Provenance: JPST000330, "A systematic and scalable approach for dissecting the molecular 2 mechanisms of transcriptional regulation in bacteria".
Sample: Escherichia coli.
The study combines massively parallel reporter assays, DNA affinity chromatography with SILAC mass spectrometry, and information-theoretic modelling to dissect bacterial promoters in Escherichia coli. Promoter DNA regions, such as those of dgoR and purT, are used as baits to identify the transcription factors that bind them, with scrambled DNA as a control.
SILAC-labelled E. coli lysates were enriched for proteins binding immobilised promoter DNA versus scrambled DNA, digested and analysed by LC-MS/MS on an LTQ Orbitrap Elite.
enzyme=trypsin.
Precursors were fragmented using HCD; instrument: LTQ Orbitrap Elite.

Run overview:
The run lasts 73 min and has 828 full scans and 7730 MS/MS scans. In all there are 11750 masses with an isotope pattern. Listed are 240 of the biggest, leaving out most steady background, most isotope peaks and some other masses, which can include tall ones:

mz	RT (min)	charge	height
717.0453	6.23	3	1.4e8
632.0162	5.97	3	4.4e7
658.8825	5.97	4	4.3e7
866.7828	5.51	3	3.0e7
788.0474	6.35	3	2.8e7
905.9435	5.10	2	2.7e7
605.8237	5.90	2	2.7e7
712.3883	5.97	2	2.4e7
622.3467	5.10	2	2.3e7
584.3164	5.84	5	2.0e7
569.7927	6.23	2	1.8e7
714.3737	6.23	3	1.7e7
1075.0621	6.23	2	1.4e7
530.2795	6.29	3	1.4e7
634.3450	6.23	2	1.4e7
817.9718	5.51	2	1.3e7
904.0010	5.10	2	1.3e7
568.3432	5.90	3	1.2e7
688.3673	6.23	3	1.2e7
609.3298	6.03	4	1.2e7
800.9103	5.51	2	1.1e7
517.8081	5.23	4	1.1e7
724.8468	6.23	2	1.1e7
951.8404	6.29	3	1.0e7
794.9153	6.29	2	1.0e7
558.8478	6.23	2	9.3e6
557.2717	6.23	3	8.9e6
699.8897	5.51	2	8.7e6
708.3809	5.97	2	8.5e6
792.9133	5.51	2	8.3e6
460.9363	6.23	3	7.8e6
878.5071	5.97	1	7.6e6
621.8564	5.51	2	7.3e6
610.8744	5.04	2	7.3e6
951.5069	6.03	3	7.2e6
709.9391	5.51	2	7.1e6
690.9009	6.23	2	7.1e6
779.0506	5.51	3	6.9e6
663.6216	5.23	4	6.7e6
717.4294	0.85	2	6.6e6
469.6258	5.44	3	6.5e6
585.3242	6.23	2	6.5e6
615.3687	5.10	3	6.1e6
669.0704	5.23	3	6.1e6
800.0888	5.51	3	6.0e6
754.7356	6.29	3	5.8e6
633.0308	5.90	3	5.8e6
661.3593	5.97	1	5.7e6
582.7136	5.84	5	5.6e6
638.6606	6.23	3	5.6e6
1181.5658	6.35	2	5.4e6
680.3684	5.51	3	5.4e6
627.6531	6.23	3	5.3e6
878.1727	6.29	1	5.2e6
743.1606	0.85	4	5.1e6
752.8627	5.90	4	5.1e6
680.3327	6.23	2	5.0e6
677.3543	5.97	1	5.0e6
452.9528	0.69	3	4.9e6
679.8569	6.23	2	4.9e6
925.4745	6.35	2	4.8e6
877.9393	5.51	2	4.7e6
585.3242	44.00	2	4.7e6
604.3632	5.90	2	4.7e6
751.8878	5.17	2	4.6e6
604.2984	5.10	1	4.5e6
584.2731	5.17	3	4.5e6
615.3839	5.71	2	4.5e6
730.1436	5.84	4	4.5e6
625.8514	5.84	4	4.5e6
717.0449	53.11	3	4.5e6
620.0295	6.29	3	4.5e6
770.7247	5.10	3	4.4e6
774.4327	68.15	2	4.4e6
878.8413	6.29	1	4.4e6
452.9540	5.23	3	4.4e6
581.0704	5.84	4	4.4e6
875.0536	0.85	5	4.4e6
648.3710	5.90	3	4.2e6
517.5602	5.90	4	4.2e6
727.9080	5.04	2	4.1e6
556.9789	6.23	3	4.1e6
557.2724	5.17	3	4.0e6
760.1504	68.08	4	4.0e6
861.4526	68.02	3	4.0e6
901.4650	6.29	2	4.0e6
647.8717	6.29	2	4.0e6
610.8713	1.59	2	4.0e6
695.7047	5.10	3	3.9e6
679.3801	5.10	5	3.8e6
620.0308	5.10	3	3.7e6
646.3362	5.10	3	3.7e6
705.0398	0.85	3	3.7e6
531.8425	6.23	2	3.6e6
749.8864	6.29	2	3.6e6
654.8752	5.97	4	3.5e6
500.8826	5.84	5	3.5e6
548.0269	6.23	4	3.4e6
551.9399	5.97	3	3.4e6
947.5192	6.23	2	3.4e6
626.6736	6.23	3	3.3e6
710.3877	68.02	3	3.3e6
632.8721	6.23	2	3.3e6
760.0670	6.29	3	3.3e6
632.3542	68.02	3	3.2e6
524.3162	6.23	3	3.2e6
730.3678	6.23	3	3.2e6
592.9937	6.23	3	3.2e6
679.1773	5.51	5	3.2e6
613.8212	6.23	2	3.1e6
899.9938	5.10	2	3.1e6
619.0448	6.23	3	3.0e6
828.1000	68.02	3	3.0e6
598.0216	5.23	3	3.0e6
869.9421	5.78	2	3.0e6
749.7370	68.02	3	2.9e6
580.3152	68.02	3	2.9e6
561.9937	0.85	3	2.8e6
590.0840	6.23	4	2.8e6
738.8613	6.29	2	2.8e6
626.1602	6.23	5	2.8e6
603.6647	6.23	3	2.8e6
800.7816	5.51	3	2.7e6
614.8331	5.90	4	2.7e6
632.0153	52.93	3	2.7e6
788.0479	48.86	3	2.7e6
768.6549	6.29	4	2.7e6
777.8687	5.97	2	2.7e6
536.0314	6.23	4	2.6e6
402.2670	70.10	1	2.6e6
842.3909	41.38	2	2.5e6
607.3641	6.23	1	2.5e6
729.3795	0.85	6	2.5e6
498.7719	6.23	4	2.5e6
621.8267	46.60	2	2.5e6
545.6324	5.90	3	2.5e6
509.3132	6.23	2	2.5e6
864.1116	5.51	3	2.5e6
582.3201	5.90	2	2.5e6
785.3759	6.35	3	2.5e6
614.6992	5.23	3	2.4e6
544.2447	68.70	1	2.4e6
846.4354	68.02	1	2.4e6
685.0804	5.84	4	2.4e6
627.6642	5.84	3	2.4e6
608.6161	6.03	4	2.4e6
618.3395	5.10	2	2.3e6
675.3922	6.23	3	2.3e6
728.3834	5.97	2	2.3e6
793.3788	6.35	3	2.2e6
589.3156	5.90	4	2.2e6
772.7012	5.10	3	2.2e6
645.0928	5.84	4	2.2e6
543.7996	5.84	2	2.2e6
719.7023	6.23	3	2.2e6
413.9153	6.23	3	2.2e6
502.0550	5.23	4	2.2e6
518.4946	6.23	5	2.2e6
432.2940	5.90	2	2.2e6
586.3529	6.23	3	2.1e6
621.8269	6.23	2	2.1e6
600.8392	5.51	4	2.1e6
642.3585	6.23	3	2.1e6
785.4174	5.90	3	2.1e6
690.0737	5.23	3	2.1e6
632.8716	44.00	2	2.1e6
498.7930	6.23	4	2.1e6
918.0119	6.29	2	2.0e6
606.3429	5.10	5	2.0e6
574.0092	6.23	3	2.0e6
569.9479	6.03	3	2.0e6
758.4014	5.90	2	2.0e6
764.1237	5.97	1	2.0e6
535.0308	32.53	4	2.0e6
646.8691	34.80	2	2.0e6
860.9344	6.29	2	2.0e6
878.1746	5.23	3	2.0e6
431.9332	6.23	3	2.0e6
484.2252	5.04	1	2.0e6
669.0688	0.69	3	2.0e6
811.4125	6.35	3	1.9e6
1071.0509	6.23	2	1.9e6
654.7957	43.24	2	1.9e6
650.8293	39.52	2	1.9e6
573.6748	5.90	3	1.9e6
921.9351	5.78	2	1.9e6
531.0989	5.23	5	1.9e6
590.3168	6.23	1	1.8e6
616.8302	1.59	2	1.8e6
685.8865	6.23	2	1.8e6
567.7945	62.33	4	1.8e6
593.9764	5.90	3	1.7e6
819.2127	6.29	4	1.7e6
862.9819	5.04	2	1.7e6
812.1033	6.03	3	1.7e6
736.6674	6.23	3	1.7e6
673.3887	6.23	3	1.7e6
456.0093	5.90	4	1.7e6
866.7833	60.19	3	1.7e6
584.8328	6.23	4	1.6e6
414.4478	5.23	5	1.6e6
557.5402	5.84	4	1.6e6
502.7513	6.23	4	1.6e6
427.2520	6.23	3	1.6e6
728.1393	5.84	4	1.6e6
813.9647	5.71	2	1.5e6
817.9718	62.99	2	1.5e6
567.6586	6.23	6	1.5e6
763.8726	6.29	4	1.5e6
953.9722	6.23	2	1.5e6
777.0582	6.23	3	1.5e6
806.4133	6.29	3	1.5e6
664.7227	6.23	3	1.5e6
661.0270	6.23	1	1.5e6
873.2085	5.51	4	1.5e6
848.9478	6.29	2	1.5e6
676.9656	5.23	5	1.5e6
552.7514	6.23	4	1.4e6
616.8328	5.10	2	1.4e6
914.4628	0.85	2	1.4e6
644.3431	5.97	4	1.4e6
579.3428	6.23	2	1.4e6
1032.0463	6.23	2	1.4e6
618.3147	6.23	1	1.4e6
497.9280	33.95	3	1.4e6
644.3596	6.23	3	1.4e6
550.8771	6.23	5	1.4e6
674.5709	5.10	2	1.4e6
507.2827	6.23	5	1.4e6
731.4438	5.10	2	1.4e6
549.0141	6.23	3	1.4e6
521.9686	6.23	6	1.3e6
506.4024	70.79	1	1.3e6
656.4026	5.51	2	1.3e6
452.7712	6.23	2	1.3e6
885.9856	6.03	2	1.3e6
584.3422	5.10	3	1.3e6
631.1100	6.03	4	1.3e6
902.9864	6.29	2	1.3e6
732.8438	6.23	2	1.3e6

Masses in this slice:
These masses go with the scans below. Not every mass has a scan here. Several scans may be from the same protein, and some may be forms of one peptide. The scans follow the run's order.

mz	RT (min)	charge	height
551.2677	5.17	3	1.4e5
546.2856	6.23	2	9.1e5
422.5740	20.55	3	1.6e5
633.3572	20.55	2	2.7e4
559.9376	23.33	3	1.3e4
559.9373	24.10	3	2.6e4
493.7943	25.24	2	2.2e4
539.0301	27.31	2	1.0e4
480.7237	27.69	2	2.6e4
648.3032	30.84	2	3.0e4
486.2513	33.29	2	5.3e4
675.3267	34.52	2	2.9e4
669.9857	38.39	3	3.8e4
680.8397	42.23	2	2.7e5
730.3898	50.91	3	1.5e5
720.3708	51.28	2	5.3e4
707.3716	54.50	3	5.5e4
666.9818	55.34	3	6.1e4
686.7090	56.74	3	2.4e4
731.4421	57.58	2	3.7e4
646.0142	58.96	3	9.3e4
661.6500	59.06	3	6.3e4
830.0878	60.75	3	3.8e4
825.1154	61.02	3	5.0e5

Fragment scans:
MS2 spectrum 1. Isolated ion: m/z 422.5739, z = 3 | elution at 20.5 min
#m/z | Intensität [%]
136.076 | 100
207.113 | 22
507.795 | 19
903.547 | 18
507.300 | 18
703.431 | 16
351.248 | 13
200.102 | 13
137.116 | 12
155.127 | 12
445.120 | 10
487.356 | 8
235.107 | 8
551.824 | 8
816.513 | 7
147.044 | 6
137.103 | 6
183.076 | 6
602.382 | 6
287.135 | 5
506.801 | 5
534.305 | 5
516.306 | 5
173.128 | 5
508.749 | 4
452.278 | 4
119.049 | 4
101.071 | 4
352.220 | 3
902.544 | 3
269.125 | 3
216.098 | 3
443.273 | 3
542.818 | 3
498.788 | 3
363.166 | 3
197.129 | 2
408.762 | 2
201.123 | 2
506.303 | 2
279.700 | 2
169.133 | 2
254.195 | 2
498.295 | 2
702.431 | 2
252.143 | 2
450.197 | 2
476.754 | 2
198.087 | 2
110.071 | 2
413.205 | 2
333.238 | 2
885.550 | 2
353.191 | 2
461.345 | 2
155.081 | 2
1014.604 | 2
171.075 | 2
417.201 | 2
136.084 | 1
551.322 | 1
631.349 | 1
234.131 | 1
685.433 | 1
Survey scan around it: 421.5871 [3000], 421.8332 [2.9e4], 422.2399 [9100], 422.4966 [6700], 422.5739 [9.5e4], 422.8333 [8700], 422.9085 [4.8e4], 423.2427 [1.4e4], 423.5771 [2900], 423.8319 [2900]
Proposed sequence: YAQSLTDK(+8)PVK(+8)
Conf.: high, 99%
Matched peaks:
m/z 155.127: y1
m/z 254.195: y2
m/z 351.248: y3
m/z 487.356: y4
m/z 602.382: y5
m/z 703.431: y6
m/z 352.220: y6^2
m/z 816.513: y7
m/z 408.762: y7^2
m/z 903.547: y8
m/z 452.278: y8^2
m/z 516.306: y9^2
m/z 551.824: y10^2
m/z 235.107: b2
m/z 363.166: b3
m/z 450.197: b4
m/z 137.116: y1-H2O
m/z 333.238: y3-H2O
m/z 443.273: y8-H2O^2
m/z 507.300: y9-H2O^2
m/z 507.795: y9-NH3^2
m/z 542.818: y10-H2O^2
m/z 207.113: a2
m/z 169.133: internal-PV-CO
m/z 173.128: internal-SL-CO
m/z 197.129: internal-PV
m/z 198.087: internal-QS-H2O
m/z 200.102: internal-AQ
m/z 201.123: internal-SL
m/z 216.098: internal-QS
m/z 252.143: internal-DK(+8)
m/z 269.125: internal-AQS-H2O
m/z 287.135: internal-AQS
m/z 353.191: internal-TDK(+8)
m/z 417.201: internal-SLTD
m/z 101.071: Q immonium
m/z 136.076: Y immonium

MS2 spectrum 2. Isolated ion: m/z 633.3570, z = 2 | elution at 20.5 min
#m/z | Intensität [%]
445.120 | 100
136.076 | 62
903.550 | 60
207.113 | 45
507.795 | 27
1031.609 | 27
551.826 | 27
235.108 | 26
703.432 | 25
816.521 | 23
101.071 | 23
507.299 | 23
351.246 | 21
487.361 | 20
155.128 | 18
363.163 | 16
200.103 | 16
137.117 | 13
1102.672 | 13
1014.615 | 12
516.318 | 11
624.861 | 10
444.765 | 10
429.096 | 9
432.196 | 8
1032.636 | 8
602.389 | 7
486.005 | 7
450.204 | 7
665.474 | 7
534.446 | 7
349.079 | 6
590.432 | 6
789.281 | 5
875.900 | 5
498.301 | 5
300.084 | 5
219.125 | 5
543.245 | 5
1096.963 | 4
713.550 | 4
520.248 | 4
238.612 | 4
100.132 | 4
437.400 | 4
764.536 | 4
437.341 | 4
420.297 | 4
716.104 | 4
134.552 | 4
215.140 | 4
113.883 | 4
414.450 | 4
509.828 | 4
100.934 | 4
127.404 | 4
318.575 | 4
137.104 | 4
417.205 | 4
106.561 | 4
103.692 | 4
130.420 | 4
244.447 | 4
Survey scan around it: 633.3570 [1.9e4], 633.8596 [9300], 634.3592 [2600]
Same neutral mass as scan 1, at another charge and at about the same time. Shared peaks include scan 1's y1, y3, y4, y5, y6, y7, y8 and y10^2.
Proposed sequence: YAQSLTDK(+8)PVK(+8)
Conf.: high, 99%
Matched peaks:
m/z 155.128: y1
m/z 351.246: y3
m/z 487.361: y4
m/z 602.389: y5
m/z 703.432: y6
m/z 816.521: y7
m/z 903.550: y8
m/z 1031.609: y9
m/z 551.826: y10^2
m/z 235.108: b2
m/z 363.163: b3
m/z 450.204: b4
m/z 137.117: y1-H2O
m/z 507.299: y9-H2O^2
m/z 507.795: y9-NH3^2
m/z 432.196: b4-H2O
m/z 207.113: a2
m/z 200.103: internal-AQ
m/z 215.140: internal-LT
m/z 101.071: Q immonium
m/z 136.076: Y immonium

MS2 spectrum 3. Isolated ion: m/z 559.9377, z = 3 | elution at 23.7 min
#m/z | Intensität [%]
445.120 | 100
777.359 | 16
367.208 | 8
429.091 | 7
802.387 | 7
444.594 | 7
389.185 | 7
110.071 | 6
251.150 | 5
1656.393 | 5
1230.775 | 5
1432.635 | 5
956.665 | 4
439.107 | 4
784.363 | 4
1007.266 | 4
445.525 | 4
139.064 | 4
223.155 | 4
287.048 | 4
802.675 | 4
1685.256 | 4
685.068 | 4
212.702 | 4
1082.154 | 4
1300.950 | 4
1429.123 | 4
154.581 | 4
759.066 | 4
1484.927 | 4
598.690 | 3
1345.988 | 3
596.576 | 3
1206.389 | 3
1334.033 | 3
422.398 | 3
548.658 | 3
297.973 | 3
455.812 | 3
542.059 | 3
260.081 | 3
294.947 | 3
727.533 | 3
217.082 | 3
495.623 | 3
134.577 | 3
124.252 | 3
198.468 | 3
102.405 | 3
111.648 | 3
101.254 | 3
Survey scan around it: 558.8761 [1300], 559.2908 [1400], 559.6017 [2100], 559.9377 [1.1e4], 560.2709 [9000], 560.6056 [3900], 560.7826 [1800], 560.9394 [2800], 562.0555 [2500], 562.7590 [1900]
Proposed sequence: HLFTSESVSEGHPDK(+8)
Conf.: low, 50%
Could also be: other, low, 50%
Matched peaks:
m/z 367.208: y3
m/z 777.359: y7
m/z 389.185: y7^2
m/z 251.150: b2
m/z 802.387: b7
m/z 784.363: b7-H2O
m/z 223.155: a2
m/z 110.071: H immonium

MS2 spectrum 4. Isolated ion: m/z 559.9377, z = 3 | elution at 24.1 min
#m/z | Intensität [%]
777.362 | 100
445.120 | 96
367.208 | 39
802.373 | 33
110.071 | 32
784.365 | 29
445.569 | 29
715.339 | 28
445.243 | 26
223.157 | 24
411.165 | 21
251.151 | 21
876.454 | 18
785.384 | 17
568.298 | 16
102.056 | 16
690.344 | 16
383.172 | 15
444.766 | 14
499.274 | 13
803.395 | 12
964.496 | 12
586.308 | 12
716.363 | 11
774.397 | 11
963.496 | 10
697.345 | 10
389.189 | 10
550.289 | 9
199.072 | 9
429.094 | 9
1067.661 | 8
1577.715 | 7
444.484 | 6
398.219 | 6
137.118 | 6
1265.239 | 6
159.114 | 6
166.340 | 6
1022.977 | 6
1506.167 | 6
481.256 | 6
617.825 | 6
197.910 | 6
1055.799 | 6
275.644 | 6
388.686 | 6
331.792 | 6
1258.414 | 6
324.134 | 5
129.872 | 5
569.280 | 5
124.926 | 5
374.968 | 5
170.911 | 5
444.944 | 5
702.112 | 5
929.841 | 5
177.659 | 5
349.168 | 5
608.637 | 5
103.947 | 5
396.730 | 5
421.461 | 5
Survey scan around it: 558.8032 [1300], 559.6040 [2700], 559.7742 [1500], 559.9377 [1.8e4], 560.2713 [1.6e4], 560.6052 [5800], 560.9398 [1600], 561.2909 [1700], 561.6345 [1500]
Proposed sequence: HLFTSESVSEGHPDK(+8)
Conf.: high, 99%
Matched peaks:
m/z 367.208: y3
m/z 777.362: y7
m/z 389.189: y7^2
m/z 251.151: b2
m/z 398.219: b3
m/z 715.339: b6
m/z 802.373: b7
m/z 137.118: y1-H2O
m/z 481.256: b4-H2O
m/z 349.168: b6-H2O^2
m/z 784.365: b7-H2O
m/z 223.157: a2
m/z 411.165: internal-SEGH
m/z 102.056: E immonium
m/z 110.071: H immonium

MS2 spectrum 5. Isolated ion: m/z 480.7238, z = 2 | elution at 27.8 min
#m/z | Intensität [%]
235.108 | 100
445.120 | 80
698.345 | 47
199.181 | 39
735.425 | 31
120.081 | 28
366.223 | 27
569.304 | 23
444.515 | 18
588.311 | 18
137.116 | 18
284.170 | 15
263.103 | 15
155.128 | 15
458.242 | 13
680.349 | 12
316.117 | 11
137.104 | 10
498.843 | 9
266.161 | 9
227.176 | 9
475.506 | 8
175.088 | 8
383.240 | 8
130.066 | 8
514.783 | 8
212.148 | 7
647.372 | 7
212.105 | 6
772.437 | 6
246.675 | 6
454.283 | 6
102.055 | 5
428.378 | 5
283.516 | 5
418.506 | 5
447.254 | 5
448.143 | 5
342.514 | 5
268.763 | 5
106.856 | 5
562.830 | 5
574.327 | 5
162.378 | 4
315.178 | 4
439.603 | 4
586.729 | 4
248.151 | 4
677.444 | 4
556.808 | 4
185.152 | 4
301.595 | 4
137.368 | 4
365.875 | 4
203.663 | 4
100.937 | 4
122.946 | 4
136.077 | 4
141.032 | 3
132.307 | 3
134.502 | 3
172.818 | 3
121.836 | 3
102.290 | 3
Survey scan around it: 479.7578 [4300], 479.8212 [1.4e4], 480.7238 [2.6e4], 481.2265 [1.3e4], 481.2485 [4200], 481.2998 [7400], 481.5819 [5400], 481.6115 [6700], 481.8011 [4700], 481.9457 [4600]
Proposed sequence: DFEDAVEK(+8)
Conf.: high, 99%
Matched peaks:
m/z 155.128: y1
m/z 284.170: y2
m/z 383.240: y3
m/z 454.283: y4
m/z 569.304: y5
m/z 698.345: y6
m/z 263.103: b2
m/z 137.116: y1-H2O
m/z 266.161: y2-H2O
m/z 235.108: a2
m/z 316.117: internal-EDA
m/z 102.055: E immonium
m/z 120.081: F immonium

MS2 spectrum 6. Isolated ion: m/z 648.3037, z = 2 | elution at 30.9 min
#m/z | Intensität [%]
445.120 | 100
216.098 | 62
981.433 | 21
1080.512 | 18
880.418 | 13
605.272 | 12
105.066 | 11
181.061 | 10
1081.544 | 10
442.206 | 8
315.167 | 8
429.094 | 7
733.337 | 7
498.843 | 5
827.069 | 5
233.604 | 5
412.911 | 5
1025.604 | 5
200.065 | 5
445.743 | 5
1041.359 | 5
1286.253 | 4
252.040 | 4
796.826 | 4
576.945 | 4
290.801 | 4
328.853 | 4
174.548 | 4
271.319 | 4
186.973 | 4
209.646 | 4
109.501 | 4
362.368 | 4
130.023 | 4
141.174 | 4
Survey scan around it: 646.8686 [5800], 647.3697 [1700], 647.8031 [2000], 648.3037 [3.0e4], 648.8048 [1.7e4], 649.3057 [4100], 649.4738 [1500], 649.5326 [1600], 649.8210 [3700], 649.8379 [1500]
Proposed sequence: SQVTFQYDDGK(+8)
Conf.: high, 99%
Matched peaks:
m/z 442.206: y4
m/z 605.272: y5
m/z 733.337: y6
m/z 981.433: y8
m/z 1080.512: y9
m/z 216.098: b2
m/z 315.167: b3

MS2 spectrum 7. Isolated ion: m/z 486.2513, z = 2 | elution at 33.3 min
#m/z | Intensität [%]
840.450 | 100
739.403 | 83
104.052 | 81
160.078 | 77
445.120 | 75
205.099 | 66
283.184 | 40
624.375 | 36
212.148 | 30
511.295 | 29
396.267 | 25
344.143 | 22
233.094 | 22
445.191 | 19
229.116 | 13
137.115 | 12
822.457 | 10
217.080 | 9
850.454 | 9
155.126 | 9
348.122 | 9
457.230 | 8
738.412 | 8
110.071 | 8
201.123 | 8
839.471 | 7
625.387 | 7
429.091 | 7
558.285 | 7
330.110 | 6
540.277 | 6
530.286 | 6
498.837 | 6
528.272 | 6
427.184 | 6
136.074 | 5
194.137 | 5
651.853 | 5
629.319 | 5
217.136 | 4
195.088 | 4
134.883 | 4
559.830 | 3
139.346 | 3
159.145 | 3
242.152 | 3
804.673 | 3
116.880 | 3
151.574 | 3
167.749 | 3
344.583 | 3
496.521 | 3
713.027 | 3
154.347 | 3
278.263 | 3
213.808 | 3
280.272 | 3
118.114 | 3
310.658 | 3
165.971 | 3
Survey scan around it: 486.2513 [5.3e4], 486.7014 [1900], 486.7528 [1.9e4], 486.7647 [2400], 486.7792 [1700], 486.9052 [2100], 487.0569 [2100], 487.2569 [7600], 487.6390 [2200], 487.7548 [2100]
Proposed sequence: MTDLDLAGK(+8)
Conf.: high, 99%
Matched peaks:
m/z 155.126: y1
m/z 212.148: y2
m/z 283.184: y3
m/z 396.267: y4
m/z 511.295: y5
m/z 624.375: y6
m/z 739.403: y7
m/z 840.450: y8
m/z 233.094: b2
m/z 348.122: b3
m/z 137.115: y1-H2O
m/z 194.137: y2-H2O
m/z 330.110: b3-H2O
m/z 205.099: a2
m/z 201.123: internal-DL-CO
m/z 217.080: internal-TD
m/z 229.116: internal-DL
m/z 344.143: internal-DLD
m/z 445.191: internal-TDLD
m/z 457.230: internal-DLDL
m/z 104.052: M immonium

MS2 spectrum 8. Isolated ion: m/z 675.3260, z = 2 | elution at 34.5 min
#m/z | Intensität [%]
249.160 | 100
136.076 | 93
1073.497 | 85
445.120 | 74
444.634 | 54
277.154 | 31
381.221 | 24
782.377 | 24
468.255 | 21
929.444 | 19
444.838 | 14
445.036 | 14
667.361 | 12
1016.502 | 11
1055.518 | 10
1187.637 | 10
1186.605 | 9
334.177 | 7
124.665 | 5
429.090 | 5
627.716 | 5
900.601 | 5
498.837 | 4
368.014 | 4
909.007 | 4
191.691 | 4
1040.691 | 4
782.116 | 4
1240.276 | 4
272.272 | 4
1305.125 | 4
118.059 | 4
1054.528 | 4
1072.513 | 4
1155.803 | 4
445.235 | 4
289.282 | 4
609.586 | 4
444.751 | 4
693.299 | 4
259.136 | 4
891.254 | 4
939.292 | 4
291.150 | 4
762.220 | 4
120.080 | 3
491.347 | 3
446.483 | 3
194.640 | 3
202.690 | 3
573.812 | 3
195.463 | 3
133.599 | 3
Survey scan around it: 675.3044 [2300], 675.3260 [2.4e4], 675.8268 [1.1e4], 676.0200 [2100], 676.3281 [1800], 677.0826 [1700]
Proposed sequence: YLGSFDAQSPEK(+8)
Conf.: high, 99%
Matched peaks:
m/z 381.221: y3
m/z 468.255: y4
m/z 782.377: y7
m/z 929.444: y8
m/z 1073.497: y10
m/z 277.154: b2
m/z 334.177: b3
m/z 249.160: a2
m/z 120.080: F immonium
m/z 136.076: Y immonium

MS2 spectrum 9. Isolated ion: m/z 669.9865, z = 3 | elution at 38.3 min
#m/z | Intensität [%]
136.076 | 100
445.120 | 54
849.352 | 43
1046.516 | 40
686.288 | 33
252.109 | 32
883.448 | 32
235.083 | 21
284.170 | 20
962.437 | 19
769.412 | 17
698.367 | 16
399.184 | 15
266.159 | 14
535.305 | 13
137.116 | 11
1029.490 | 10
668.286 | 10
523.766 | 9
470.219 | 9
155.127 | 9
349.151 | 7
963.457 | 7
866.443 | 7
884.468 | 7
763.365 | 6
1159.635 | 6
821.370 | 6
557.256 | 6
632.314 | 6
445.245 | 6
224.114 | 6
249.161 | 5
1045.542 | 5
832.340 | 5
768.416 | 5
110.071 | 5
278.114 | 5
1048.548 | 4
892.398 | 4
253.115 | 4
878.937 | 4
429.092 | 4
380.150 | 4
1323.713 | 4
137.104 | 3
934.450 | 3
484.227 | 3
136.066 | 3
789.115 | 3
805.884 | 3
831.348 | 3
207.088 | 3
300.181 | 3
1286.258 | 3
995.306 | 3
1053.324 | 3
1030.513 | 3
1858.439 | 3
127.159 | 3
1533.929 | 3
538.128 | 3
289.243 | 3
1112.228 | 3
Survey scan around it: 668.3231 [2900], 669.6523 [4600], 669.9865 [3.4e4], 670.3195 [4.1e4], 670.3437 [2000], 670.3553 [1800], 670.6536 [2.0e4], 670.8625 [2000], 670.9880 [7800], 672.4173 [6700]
Proposed sequence: NHFASEYIYNAYK(+8)DEK(+8)
Conf.: high, 99%
Matched peaks:
m/z 155.127: y1
m/z 284.170: y2
m/z 535.305: y4
m/z 698.367: y5
m/z 769.412: y6
m/z 883.448: y7
m/z 1046.516: y8
m/z 523.766: y8^2
m/z 878.937: y14^2
m/z 252.109: b2
m/z 399.184: b3
m/z 470.219: b4
m/z 557.256: b5
m/z 686.288: b6
m/z 849.352: b7
m/z 962.437: b8
m/z 137.116: y1-H2O
m/z 266.159: y2-H2O
m/z 1029.490: y8-NH3
m/z 235.083: b2-NH3
m/z 668.286: b6-H2O
m/z 831.348: b7-H2O
m/z 832.340: b7-NH3
m/z 224.114: a2
m/z 278.114: internal-YN
m/z 300.181: internal-YK(+8)
m/z 349.151: internal-YNA
m/z 110.071: H immonium
m/z 136.076: Y immonium

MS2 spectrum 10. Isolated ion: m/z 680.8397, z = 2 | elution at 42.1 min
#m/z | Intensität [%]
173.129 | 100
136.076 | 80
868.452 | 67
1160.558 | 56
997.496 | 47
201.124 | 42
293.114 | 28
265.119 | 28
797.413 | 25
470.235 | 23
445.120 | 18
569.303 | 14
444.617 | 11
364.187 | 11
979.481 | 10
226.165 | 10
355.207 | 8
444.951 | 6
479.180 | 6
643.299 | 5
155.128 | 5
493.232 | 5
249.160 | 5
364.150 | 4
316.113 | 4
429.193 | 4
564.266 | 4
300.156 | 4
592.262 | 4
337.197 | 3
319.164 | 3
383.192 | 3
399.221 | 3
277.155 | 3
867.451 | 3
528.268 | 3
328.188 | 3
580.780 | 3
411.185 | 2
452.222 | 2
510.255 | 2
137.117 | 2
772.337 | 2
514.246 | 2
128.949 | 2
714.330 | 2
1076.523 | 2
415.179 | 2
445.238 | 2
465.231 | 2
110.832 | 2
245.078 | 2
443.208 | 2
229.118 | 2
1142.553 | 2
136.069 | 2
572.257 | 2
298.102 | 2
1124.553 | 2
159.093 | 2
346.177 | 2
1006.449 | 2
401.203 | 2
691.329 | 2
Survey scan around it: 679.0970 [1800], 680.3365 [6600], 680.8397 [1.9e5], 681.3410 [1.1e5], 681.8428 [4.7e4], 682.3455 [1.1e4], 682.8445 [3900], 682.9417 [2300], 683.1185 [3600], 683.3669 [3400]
Proposed sequence: SLYEADLVDEAK(+8)
Conf.: high, 99%
Matched peaks:
m/z 155.128: y1
m/z 226.165: y2
m/z 355.207: y3
m/z 470.235: y4
m/z 569.303: y5
m/z 797.413: y7
m/z 868.452: y8
m/z 997.496: y9
m/z 1160.558: y10
m/z 580.780: y10^2
m/z 201.124: b2
m/z 364.187: b3
m/z 493.232: b4
m/z 564.266: b5
m/z 137.117: y1-H2O
m/z 337.197: y3-H2O
m/z 452.222: y4-H2O
m/z 979.481: y9-H2O
m/z 1142.553: y10-H2O
m/z 346.177: b3-H2O
m/z 173.129: a2
m/z 229.118: internal-DL
m/z 245.078: internal-DE
m/z 249.160: internal-LY-CO
m/z 265.119: internal-YE-CO
m/z 277.155: internal-LY
m/z 293.114: internal-YE
m/z 298.102: internal-EAD-H2O
m/z 300.156: internal-ADL
m/z 316.113: internal-EAD
m/z 328.188: internal-DLV
m/z 364.150: internal-YEA
m/z 399.221: internal-ADLV
m/z 479.180: internal-YEAD
m/z 136.076: Y immonium

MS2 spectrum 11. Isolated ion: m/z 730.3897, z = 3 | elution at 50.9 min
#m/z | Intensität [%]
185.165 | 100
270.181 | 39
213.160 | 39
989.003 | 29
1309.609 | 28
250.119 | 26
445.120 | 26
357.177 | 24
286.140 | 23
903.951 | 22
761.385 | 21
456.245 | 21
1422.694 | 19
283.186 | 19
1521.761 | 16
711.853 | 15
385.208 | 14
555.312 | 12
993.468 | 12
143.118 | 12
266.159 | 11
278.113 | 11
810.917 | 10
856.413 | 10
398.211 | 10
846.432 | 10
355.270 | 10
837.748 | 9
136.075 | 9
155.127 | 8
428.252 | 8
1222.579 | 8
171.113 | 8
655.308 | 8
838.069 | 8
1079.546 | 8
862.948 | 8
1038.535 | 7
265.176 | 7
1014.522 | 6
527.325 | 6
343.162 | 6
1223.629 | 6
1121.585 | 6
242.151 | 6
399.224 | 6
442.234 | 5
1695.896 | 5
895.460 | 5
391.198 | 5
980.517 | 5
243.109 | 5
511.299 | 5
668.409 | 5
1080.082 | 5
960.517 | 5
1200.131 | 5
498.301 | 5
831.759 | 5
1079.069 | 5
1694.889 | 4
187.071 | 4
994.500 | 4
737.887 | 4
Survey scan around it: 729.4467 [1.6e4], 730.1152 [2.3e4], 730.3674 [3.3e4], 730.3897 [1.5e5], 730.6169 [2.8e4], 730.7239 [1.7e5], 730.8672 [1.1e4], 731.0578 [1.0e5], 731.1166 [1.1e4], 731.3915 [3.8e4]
Proposed sequence: IVGIDAVVLSTQHSEEIDQK(+8)
Conf.: high, 99%
Matched peaks:
m/z 155.127: y1
m/z 283.186: y2
m/z 398.211: y3
m/z 511.299: y4
m/z 856.413: y7
m/z 993.468: y8
m/z 1222.579: y10
m/z 1309.609: y11
m/z 655.308: y11^2
m/z 1422.694: y12
m/z 711.853: y12^2
m/z 1521.761: y13
m/z 761.385: y13^2
m/z 810.917: y14^2
m/z 846.432: y15^2
m/z 903.951: y16^2
m/z 989.003: y18^2
m/z 1038.535: y19^2
m/z 213.160: b2
m/z 270.181: b3
m/z 265.176: y2-H2O
m/z 266.159: y2-NH3
m/z 185.165: a2
m/z 143.118: internal-GI-CO
m/z 171.113: internal-GI
m/z 187.071: internal-DA
m/z 286.140: internal-GID
m/z 357.177: internal-IDQ
m/z 385.208: internal-VGID
m/z 399.224: internal-IDAV

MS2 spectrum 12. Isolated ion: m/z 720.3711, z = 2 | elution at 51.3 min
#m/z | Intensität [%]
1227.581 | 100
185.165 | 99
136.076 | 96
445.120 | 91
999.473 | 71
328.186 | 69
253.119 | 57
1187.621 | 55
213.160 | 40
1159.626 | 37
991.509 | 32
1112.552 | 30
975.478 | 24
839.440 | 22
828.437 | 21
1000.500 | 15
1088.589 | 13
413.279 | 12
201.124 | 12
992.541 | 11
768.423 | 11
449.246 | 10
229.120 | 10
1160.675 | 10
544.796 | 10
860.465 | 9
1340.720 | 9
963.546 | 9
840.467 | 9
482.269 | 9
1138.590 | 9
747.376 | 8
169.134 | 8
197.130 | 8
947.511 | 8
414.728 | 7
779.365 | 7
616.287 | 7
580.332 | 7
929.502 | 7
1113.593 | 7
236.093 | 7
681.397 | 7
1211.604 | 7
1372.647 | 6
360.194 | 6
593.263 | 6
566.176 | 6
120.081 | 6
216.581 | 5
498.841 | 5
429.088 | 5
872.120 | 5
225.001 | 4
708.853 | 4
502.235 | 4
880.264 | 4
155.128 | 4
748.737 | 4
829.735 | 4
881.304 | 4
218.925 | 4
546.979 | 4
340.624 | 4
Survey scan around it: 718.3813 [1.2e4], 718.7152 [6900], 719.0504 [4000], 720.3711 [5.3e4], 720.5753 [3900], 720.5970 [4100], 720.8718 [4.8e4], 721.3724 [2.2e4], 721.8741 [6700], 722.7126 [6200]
Proposed sequence: VLDIC(cam)ARYPVYA
Conf.: high, 99%
Matched peaks:
m/z 253.119: y2
m/z 449.246: y4
m/z 839.440: y7
m/z 999.473: y8
m/z 1112.552: y9
m/z 1227.581: y10
m/z 213.160: b2
m/z 328.186: b3
m/z 828.437: b7
m/z 414.728: b7^2
m/z 991.509: b8
m/z 1187.621: b10
m/z 185.165: a2
m/z 1159.626: a10
m/z 169.134: internal-PV-CO
m/z 197.130: internal-PV
m/z 201.124: internal-LD-CO
m/z 229.120: internal-LD
m/z 360.194: internal-YPV
m/z 502.235: internal-LDIC(cam)
m/z 136.076: Y immonium

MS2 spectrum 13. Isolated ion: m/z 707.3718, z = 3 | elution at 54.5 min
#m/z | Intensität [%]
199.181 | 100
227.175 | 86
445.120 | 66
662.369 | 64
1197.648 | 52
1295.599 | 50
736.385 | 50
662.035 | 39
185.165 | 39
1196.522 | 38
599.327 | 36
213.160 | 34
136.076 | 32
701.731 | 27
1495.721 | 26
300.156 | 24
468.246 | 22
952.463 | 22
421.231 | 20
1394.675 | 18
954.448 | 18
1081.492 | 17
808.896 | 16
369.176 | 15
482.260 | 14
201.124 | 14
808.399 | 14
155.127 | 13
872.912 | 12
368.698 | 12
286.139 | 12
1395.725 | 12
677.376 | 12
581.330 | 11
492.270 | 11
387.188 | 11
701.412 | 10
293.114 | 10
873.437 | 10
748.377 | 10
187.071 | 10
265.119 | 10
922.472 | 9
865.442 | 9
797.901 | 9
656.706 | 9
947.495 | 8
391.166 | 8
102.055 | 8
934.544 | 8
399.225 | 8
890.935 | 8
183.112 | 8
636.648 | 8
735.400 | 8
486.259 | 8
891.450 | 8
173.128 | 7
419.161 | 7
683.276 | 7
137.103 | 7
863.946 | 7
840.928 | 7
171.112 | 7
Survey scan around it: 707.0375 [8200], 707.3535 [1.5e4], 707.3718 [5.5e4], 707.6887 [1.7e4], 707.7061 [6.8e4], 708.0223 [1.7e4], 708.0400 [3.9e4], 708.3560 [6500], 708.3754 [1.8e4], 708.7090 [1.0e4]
Proposed sequence: ILIGEVTVVDESEPFAHEK(+8)
Conf.: high, 99%
Matched peaks:
m/z 155.127: y1
m/z 421.231: y3
m/z 492.270: y4
m/z 736.385: y6
m/z 368.698: y6^2
m/z 865.442: y7
m/z 952.463: y8
m/z 1081.492: y9
m/z 1196.522: y10
m/z 1295.599: y11
m/z 1394.675: y12
m/z 1495.721: y13
m/z 797.901: y14^2
m/z 890.935: y16^2
m/z 227.175: b2
m/z 199.181: a2
m/z 286.139: internal-GEV
m/z 300.156: internal-IGE
m/z 387.188: internal-GEVT
m/z 399.225: internal-IGEV
m/z 102.055: E immonium

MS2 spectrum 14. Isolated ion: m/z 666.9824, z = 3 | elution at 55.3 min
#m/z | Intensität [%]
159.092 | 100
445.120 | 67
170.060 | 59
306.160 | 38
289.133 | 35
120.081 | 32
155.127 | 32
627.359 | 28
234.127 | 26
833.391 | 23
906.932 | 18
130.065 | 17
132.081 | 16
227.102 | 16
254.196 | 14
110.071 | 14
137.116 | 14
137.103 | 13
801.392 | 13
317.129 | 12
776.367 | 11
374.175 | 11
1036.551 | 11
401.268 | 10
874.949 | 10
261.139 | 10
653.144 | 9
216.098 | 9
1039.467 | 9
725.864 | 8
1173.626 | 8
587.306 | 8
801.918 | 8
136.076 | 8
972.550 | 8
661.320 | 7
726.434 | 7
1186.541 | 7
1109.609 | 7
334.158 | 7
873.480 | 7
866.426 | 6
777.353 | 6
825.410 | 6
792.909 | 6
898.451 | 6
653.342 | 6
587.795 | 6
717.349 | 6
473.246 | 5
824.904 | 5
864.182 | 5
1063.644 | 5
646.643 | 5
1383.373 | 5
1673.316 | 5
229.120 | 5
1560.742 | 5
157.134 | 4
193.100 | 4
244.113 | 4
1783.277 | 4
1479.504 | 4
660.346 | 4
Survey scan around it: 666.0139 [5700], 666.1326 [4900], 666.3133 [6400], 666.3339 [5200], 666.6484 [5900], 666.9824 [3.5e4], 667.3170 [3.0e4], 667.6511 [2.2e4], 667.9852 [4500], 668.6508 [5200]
Proposed sequence: WFNTNYHYM(ox)VPEFVK(+8)
Conf.: high, 99%
Matched peaks:
m/z 155.127: y1
m/z 254.196: y2
m/z 401.268: y3
m/z 627.359: y5
m/z 726.434: y6
m/z 873.480: y7
m/z 587.306: y9^2
m/z 776.367: y12^2
m/z 833.391: y13^2
m/z 906.932: y14^2
m/z 334.158: b2
m/z 137.116: y1-H2O
m/z 717.349: y11-NH3^2
m/z 306.160: a2
m/z 216.098: internal-NT
m/z 227.102: internal-PE
m/z 374.175: internal-PEF
m/z 110.071: H immonium
m/z 120.081: F immonium
m/z 136.076: Y immonium
m/z 159.092: W immonium

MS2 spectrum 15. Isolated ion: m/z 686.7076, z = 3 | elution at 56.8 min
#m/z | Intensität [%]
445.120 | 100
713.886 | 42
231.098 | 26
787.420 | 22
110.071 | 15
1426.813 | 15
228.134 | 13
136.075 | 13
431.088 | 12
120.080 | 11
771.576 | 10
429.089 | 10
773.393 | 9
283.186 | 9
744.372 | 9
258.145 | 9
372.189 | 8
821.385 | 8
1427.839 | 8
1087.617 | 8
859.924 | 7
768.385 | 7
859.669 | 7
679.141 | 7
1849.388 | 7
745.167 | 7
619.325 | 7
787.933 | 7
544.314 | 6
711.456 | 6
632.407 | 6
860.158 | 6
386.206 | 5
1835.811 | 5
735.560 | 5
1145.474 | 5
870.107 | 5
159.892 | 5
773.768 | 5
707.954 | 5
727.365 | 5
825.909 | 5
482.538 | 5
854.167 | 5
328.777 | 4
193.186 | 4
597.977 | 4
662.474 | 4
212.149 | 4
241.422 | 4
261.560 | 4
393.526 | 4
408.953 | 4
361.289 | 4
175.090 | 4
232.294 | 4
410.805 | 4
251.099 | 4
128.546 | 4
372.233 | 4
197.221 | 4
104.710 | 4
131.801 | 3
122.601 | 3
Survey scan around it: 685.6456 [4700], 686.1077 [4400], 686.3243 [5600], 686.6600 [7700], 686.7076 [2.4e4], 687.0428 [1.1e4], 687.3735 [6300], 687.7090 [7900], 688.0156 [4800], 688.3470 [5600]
Proposed sequence: LNSAVFPGGQGGPLMHVIAGK(+8)
Conf.: fairly high, 90%
Matched peaks:
m/z 212.149: y2
m/z 283.186: y3
m/z 632.407: y6
m/z 1087.617: y11
m/z 544.314: y11^2
m/z 713.886: y15^2
m/z 787.420: y16^2
m/z 228.134: b2
m/z 386.206: b4
m/z 773.393: b16-H2O^2
m/z 258.145: internal-SAV
m/z 372.189: internal-NSAV
m/z 110.071: H immonium
m/z 120.080: F immonium

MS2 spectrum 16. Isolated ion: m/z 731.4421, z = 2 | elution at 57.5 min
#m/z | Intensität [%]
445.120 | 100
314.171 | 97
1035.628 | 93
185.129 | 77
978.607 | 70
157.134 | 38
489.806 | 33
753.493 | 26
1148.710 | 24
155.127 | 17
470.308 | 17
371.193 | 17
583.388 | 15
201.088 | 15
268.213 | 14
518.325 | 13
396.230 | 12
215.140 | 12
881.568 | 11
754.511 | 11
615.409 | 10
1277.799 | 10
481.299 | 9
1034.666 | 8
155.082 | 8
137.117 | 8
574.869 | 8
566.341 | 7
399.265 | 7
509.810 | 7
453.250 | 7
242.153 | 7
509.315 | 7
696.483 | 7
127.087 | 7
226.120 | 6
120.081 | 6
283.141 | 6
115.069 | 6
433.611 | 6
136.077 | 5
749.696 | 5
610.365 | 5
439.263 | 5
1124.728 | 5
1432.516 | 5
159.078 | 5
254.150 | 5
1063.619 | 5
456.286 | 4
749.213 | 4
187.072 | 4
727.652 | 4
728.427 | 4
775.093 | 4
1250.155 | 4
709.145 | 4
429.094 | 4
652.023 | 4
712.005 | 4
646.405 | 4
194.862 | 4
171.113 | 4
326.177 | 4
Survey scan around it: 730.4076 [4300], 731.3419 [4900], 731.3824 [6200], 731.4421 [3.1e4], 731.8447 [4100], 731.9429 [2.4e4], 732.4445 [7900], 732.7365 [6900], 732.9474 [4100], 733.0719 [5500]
Proposed sequence: LAELGPQGLITTLK(+8)
Conf.: high, 99%
Matched peaks:
m/z 155.127: y1
m/z 268.213: y2
m/z 470.308: y4
m/z 583.388: y5
m/z 696.483: y6
m/z 753.493: y7
m/z 881.568: y8
m/z 978.607: y9
m/z 489.806: y9^2
m/z 1035.628: y10
m/z 518.325: y10^2
m/z 1148.710: y11
m/z 574.869: y11^2
m/z 185.129: b2
m/z 314.171: b3
m/z 137.117: y1-H2O
m/z 481.299: y9-NH3^2
m/z 509.315: y10-H2O^2
m/z 509.810: y10-NH3^2
m/z 566.341: y11-NH3^2
m/z 157.134: a2
m/z 127.087: internal-GP-CO
m/z 155.082: internal-GP
m/z 171.113: internal-LG
m/z 201.088: internal-AE
m/z 215.140: internal-IT
m/z 226.120: internal-PQ
m/z 283.141: internal-GPQ
m/z 371.193: internal-AELG

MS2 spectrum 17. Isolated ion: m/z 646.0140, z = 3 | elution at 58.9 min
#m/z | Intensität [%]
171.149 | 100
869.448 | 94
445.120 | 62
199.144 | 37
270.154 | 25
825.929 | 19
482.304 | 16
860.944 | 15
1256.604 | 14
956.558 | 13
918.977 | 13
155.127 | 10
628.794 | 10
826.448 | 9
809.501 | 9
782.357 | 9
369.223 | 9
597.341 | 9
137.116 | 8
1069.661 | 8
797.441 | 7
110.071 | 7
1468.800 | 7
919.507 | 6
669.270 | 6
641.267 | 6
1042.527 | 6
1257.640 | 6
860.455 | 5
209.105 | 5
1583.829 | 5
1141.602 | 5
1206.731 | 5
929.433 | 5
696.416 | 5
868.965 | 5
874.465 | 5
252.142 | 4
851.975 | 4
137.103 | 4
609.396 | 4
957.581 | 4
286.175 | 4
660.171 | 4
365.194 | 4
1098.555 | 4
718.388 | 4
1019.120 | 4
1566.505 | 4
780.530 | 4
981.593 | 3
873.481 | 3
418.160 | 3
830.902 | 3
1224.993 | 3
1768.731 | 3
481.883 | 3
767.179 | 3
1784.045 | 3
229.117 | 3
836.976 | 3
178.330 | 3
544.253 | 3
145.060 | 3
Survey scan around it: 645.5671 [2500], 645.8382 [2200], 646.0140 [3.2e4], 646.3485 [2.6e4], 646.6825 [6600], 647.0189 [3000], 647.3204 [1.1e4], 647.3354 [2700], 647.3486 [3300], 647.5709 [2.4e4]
Proposed sequence: VVSGGTDNHLFLVDLVDK(+8)
Conf.: high, 99%
Matched peaks:
m/z 155.127: y1
m/z 270.154: y2
m/z 369.223: y3
m/z 482.304: y4
m/z 597.341: y5
m/z 809.501: y7
m/z 956.558: y8
m/z 718.388: y12^2
m/z 825.929: y15^2
m/z 869.448: y16^2
m/z 918.977: y17^2
m/z 199.144: b2
m/z 286.175: b3
m/z 137.116: y1-H2O
m/z 252.142: y2-H2O
m/z 860.455: y16-H2O^2
m/z 860.944: y16-NH3^2
m/z 171.149: a2
m/z 145.060: internal-SG
m/z 229.117: internal-DL
m/z 365.194: internal-NHL
m/z 110.071: H immonium

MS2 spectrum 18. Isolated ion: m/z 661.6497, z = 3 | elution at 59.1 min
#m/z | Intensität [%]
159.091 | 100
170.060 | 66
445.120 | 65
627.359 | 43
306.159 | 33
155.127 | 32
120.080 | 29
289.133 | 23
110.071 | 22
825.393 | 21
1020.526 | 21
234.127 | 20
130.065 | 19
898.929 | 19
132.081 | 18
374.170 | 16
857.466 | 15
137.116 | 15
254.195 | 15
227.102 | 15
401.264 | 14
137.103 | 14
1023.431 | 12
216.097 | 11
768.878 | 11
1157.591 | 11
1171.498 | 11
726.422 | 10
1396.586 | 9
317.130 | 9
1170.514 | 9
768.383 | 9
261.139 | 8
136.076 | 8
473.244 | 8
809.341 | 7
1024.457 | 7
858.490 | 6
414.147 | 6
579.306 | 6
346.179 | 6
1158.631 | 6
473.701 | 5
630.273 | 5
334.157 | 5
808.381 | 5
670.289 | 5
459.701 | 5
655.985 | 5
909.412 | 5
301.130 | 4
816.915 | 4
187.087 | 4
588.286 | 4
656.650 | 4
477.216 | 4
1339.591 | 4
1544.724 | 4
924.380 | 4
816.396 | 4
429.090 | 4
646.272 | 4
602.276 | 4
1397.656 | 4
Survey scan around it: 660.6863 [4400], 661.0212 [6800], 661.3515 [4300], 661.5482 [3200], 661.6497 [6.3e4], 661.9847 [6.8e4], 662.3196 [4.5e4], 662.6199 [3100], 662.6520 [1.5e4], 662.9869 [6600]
Against scan 14, the neutral mass is about 16.00 Da lighter. Recurring here: scan 14's b2, y1, y2, y3, y5 and y6. Shifted by that mass, divided by the ion's charge: scan 14's y7 to 857.466, y9^2 to 579.306, y12^2 to 768.383, y13^2 to 825.393, y14^2 to 898.929.
Proposed sequence: WFNTNYHYMVPEFVK(+8)
Conf.: high, 99%
Matched peaks:
m/z 155.127: y1
m/z 254.195: y2
m/z 401.264: y3
m/z 627.359: y5
m/z 726.422: y6
m/z 857.466: y7
m/z 1020.526: y8
m/z 1157.591: y9
m/z 579.306: y9^2
m/z 768.383: y12^2
m/z 825.393: y13^2
m/z 898.929: y14^2
m/z 334.157: b2
m/z 137.116: y1-H2O
m/z 816.396: y13-H2O^2
m/z 473.701: b7-NH3^2
m/z 670.289: b10-NH3^2
m/z 306.159: a2
m/z 216.097: internal-NT
m/z 227.102: internal-PE
m/z 301.130: internal-YH
m/z 374.170: internal-PEF
m/z 110.071: H immonium
m/z 120.080: F immonium
m/z 136.076: Y immonium
m/z 159.091: W immonium
m/z 768.878: y12^2 M+1

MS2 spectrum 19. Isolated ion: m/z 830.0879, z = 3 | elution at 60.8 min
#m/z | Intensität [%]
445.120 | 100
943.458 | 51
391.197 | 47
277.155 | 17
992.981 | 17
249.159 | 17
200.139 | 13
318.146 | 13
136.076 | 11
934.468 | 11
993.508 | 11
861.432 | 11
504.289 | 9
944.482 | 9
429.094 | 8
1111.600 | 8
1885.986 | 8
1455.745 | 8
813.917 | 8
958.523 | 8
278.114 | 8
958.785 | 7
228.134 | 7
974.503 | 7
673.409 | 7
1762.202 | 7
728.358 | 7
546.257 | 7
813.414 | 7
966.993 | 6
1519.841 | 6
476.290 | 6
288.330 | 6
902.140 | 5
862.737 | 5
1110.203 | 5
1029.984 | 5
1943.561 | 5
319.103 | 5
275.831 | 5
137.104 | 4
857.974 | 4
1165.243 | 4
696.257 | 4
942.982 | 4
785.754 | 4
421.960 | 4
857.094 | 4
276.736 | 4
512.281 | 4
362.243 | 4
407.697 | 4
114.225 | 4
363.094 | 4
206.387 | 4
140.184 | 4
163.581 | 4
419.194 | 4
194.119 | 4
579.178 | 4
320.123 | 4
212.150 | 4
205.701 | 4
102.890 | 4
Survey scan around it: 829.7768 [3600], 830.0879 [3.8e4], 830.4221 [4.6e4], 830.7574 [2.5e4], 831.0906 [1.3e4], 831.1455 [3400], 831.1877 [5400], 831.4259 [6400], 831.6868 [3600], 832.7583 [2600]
Proposed sequence: LYNIVPYGIDATGHIDYADLEK(+8)
Conf.: fairly high, 90%
Matched peaks:
m/z 512.281: y4
m/z 974.503: y8
m/z 728.358: y13^2
m/z 813.414: y15^2
m/z 943.458: y17^2
m/z 992.981: y18^2
m/z 277.155: b2
m/z 391.197: b3
m/z 504.289: b4
m/z 934.468: y17-H2O^2
m/z 944.482: b17-H2O^2
m/z 249.159: a2
m/z 476.290: a4
m/z 318.146: internal-PYG
m/z 546.257: internal-PYGID
m/z 136.076: Y immonium
m/z 813.917: y15^2 M+1

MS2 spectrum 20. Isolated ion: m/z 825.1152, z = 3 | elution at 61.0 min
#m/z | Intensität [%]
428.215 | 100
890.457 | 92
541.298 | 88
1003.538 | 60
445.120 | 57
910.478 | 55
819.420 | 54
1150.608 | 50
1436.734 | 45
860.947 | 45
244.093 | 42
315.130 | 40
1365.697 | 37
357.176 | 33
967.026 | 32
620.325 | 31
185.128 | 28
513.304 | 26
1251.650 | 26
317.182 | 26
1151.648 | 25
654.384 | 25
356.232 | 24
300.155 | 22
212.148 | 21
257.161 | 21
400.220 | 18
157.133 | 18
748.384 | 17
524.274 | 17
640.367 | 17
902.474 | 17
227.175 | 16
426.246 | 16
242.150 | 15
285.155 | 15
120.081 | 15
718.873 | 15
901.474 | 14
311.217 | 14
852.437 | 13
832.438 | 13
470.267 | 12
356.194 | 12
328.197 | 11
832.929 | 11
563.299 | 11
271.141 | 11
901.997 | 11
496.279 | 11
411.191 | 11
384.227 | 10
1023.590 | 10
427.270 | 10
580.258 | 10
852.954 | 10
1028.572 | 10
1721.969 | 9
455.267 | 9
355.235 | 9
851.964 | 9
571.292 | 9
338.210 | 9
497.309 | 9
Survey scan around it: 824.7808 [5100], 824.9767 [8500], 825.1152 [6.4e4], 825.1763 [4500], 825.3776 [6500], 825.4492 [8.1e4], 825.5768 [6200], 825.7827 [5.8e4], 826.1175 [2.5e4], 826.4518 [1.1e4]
Proposed sequence: IADQLIVGGGIANTFIAAQGHDVGK(+8)
Conf.: high, 99%
Matched peaks:
m/z 212.148: y2
m/z 311.217: y3
m/z 426.246: y4
m/z 563.299: y5
m/z 620.325: y6
m/z 748.384: y7
m/z 819.420: y8
m/z 890.457: y9
m/z 1003.538: y10
m/z 1150.608: y11
m/z 1251.650: y12
m/z 1365.697: y13
m/z 1436.734: y14
m/z 718.873: y14^2
m/z 832.438: y17^2
m/z 860.947: y18^2
m/z 910.478: y19^2
m/z 967.026: y20^2
m/z 185.128: b2
m/z 300.155: b3
m/z 428.215: b4
m/z 541.298: b5
m/z 654.384: b6
m/z 852.437: y18-NH3^2
m/z 901.474: y19-H2O^2
m/z 411.191: b4-NH3
m/z 524.274: b5-NH3
m/z 157.133: a2
m/z 400.220: a4
m/z 513.304: a5
m/z 227.175: internal-LI
m/z 242.150: internal-QL
m/z 244.093: internal-DQ
m/z 271.141: internal-AAQ
m/z 285.155: internal-GGGI
m/z 315.130: internal-ADQ
m/z 355.235: internal-QLI
m/z 356.194: internal-GIAN
m/z 357.176: internal-DQL
m/z 384.227: internal-IAAQ
m/z 120.081: F immonium

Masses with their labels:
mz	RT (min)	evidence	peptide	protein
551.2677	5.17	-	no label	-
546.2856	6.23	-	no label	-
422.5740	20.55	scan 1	YAQSLTDK(+8)PVK(+8)	metE
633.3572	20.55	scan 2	YAQSLTDK(+8)PVK(+8)	metE
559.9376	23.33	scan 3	HLFTSESVSEGHPDK(+8) (uncertain)	metK, if the peptide is right
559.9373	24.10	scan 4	HLFTSESVSEGHPDK(+8)	metK
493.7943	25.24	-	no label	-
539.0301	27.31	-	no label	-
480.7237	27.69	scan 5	DFEDAVEK(+8)	adhE
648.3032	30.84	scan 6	SQVTFQYDDGK(+8)	metK
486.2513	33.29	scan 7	MTDLDLAGK(+8)	pgk
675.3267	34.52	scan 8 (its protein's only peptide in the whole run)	YLGSFDAQSPEK(+8)	wbbI (rests on one peptide)
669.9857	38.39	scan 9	NHFASEYIYNAYK(+8)DEK(+8)	adhE
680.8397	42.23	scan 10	SLYEADLVDEAK(+8)	pgk
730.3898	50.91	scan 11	IVGIDAVVLSTQHSEEIDQK(+8)	metK
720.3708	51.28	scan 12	VLDIC(cam)ARYPVYA	glyA
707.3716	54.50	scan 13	ILIGEVTVVDESEPFAHEK(+8)	adhE
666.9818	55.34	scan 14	WFNTNYHYM(ox)VPEFVK(+8)	metE
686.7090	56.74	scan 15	LNSAVFPGGQGGPLMHVIAGK(+8)	glyA
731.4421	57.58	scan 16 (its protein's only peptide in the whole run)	LAELGPQGLITTLK(+8)	fmt (rests on one peptide)
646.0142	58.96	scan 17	VVSGGTDNHLFLVDLVDK(+8)	glyA
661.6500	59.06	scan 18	WFNTNYHYMVPEFVK(+8)	metE
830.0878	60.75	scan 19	LYNIVPYGIDATGHIDYADLEK(+8)	glyA
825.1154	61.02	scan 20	IADQLIVGGGIANTFIAAQGHDVGK(+8)	pgk

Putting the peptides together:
- Scans 1, 2, 14 and 18: 2 peptides of 5-methyltetrahydropteroyltriglutamate--homocysteine methyltransferase (metE, P25665). These scans cover residues 118-132 and 539-549 of its 753 residues.
- Scans 4, 6 and 11: 3 peptides of S-adenosylmethionine synthase (metK, P0A819). These scans cover residues 4-18 and 167-197 of its 384 residues. Scan 3 may belong here too.
- Scans 5, 9 and 13: 3 peptides of Bifunctional aldehyde-alcohol dehydrogenase AdhE (adhE, P0A9Q8). These scans cover residues 69-84, 318-336 and 348-355 of its 891 residues.
- Scans 7, 10 and 20: 3 peptides of Phosphoglycerate kinase (pgk, Q8XD03). These scans cover residues 6-14 and 207-243 of its 387 residues.
- Scans 12, 15, 17 and 19: 4 peptides of Serine hydroxymethyltransferase (glyA, Q8XA55). These scans cover residues 139-160, 252-272, 309-326 and 406-417 of its 417 residues.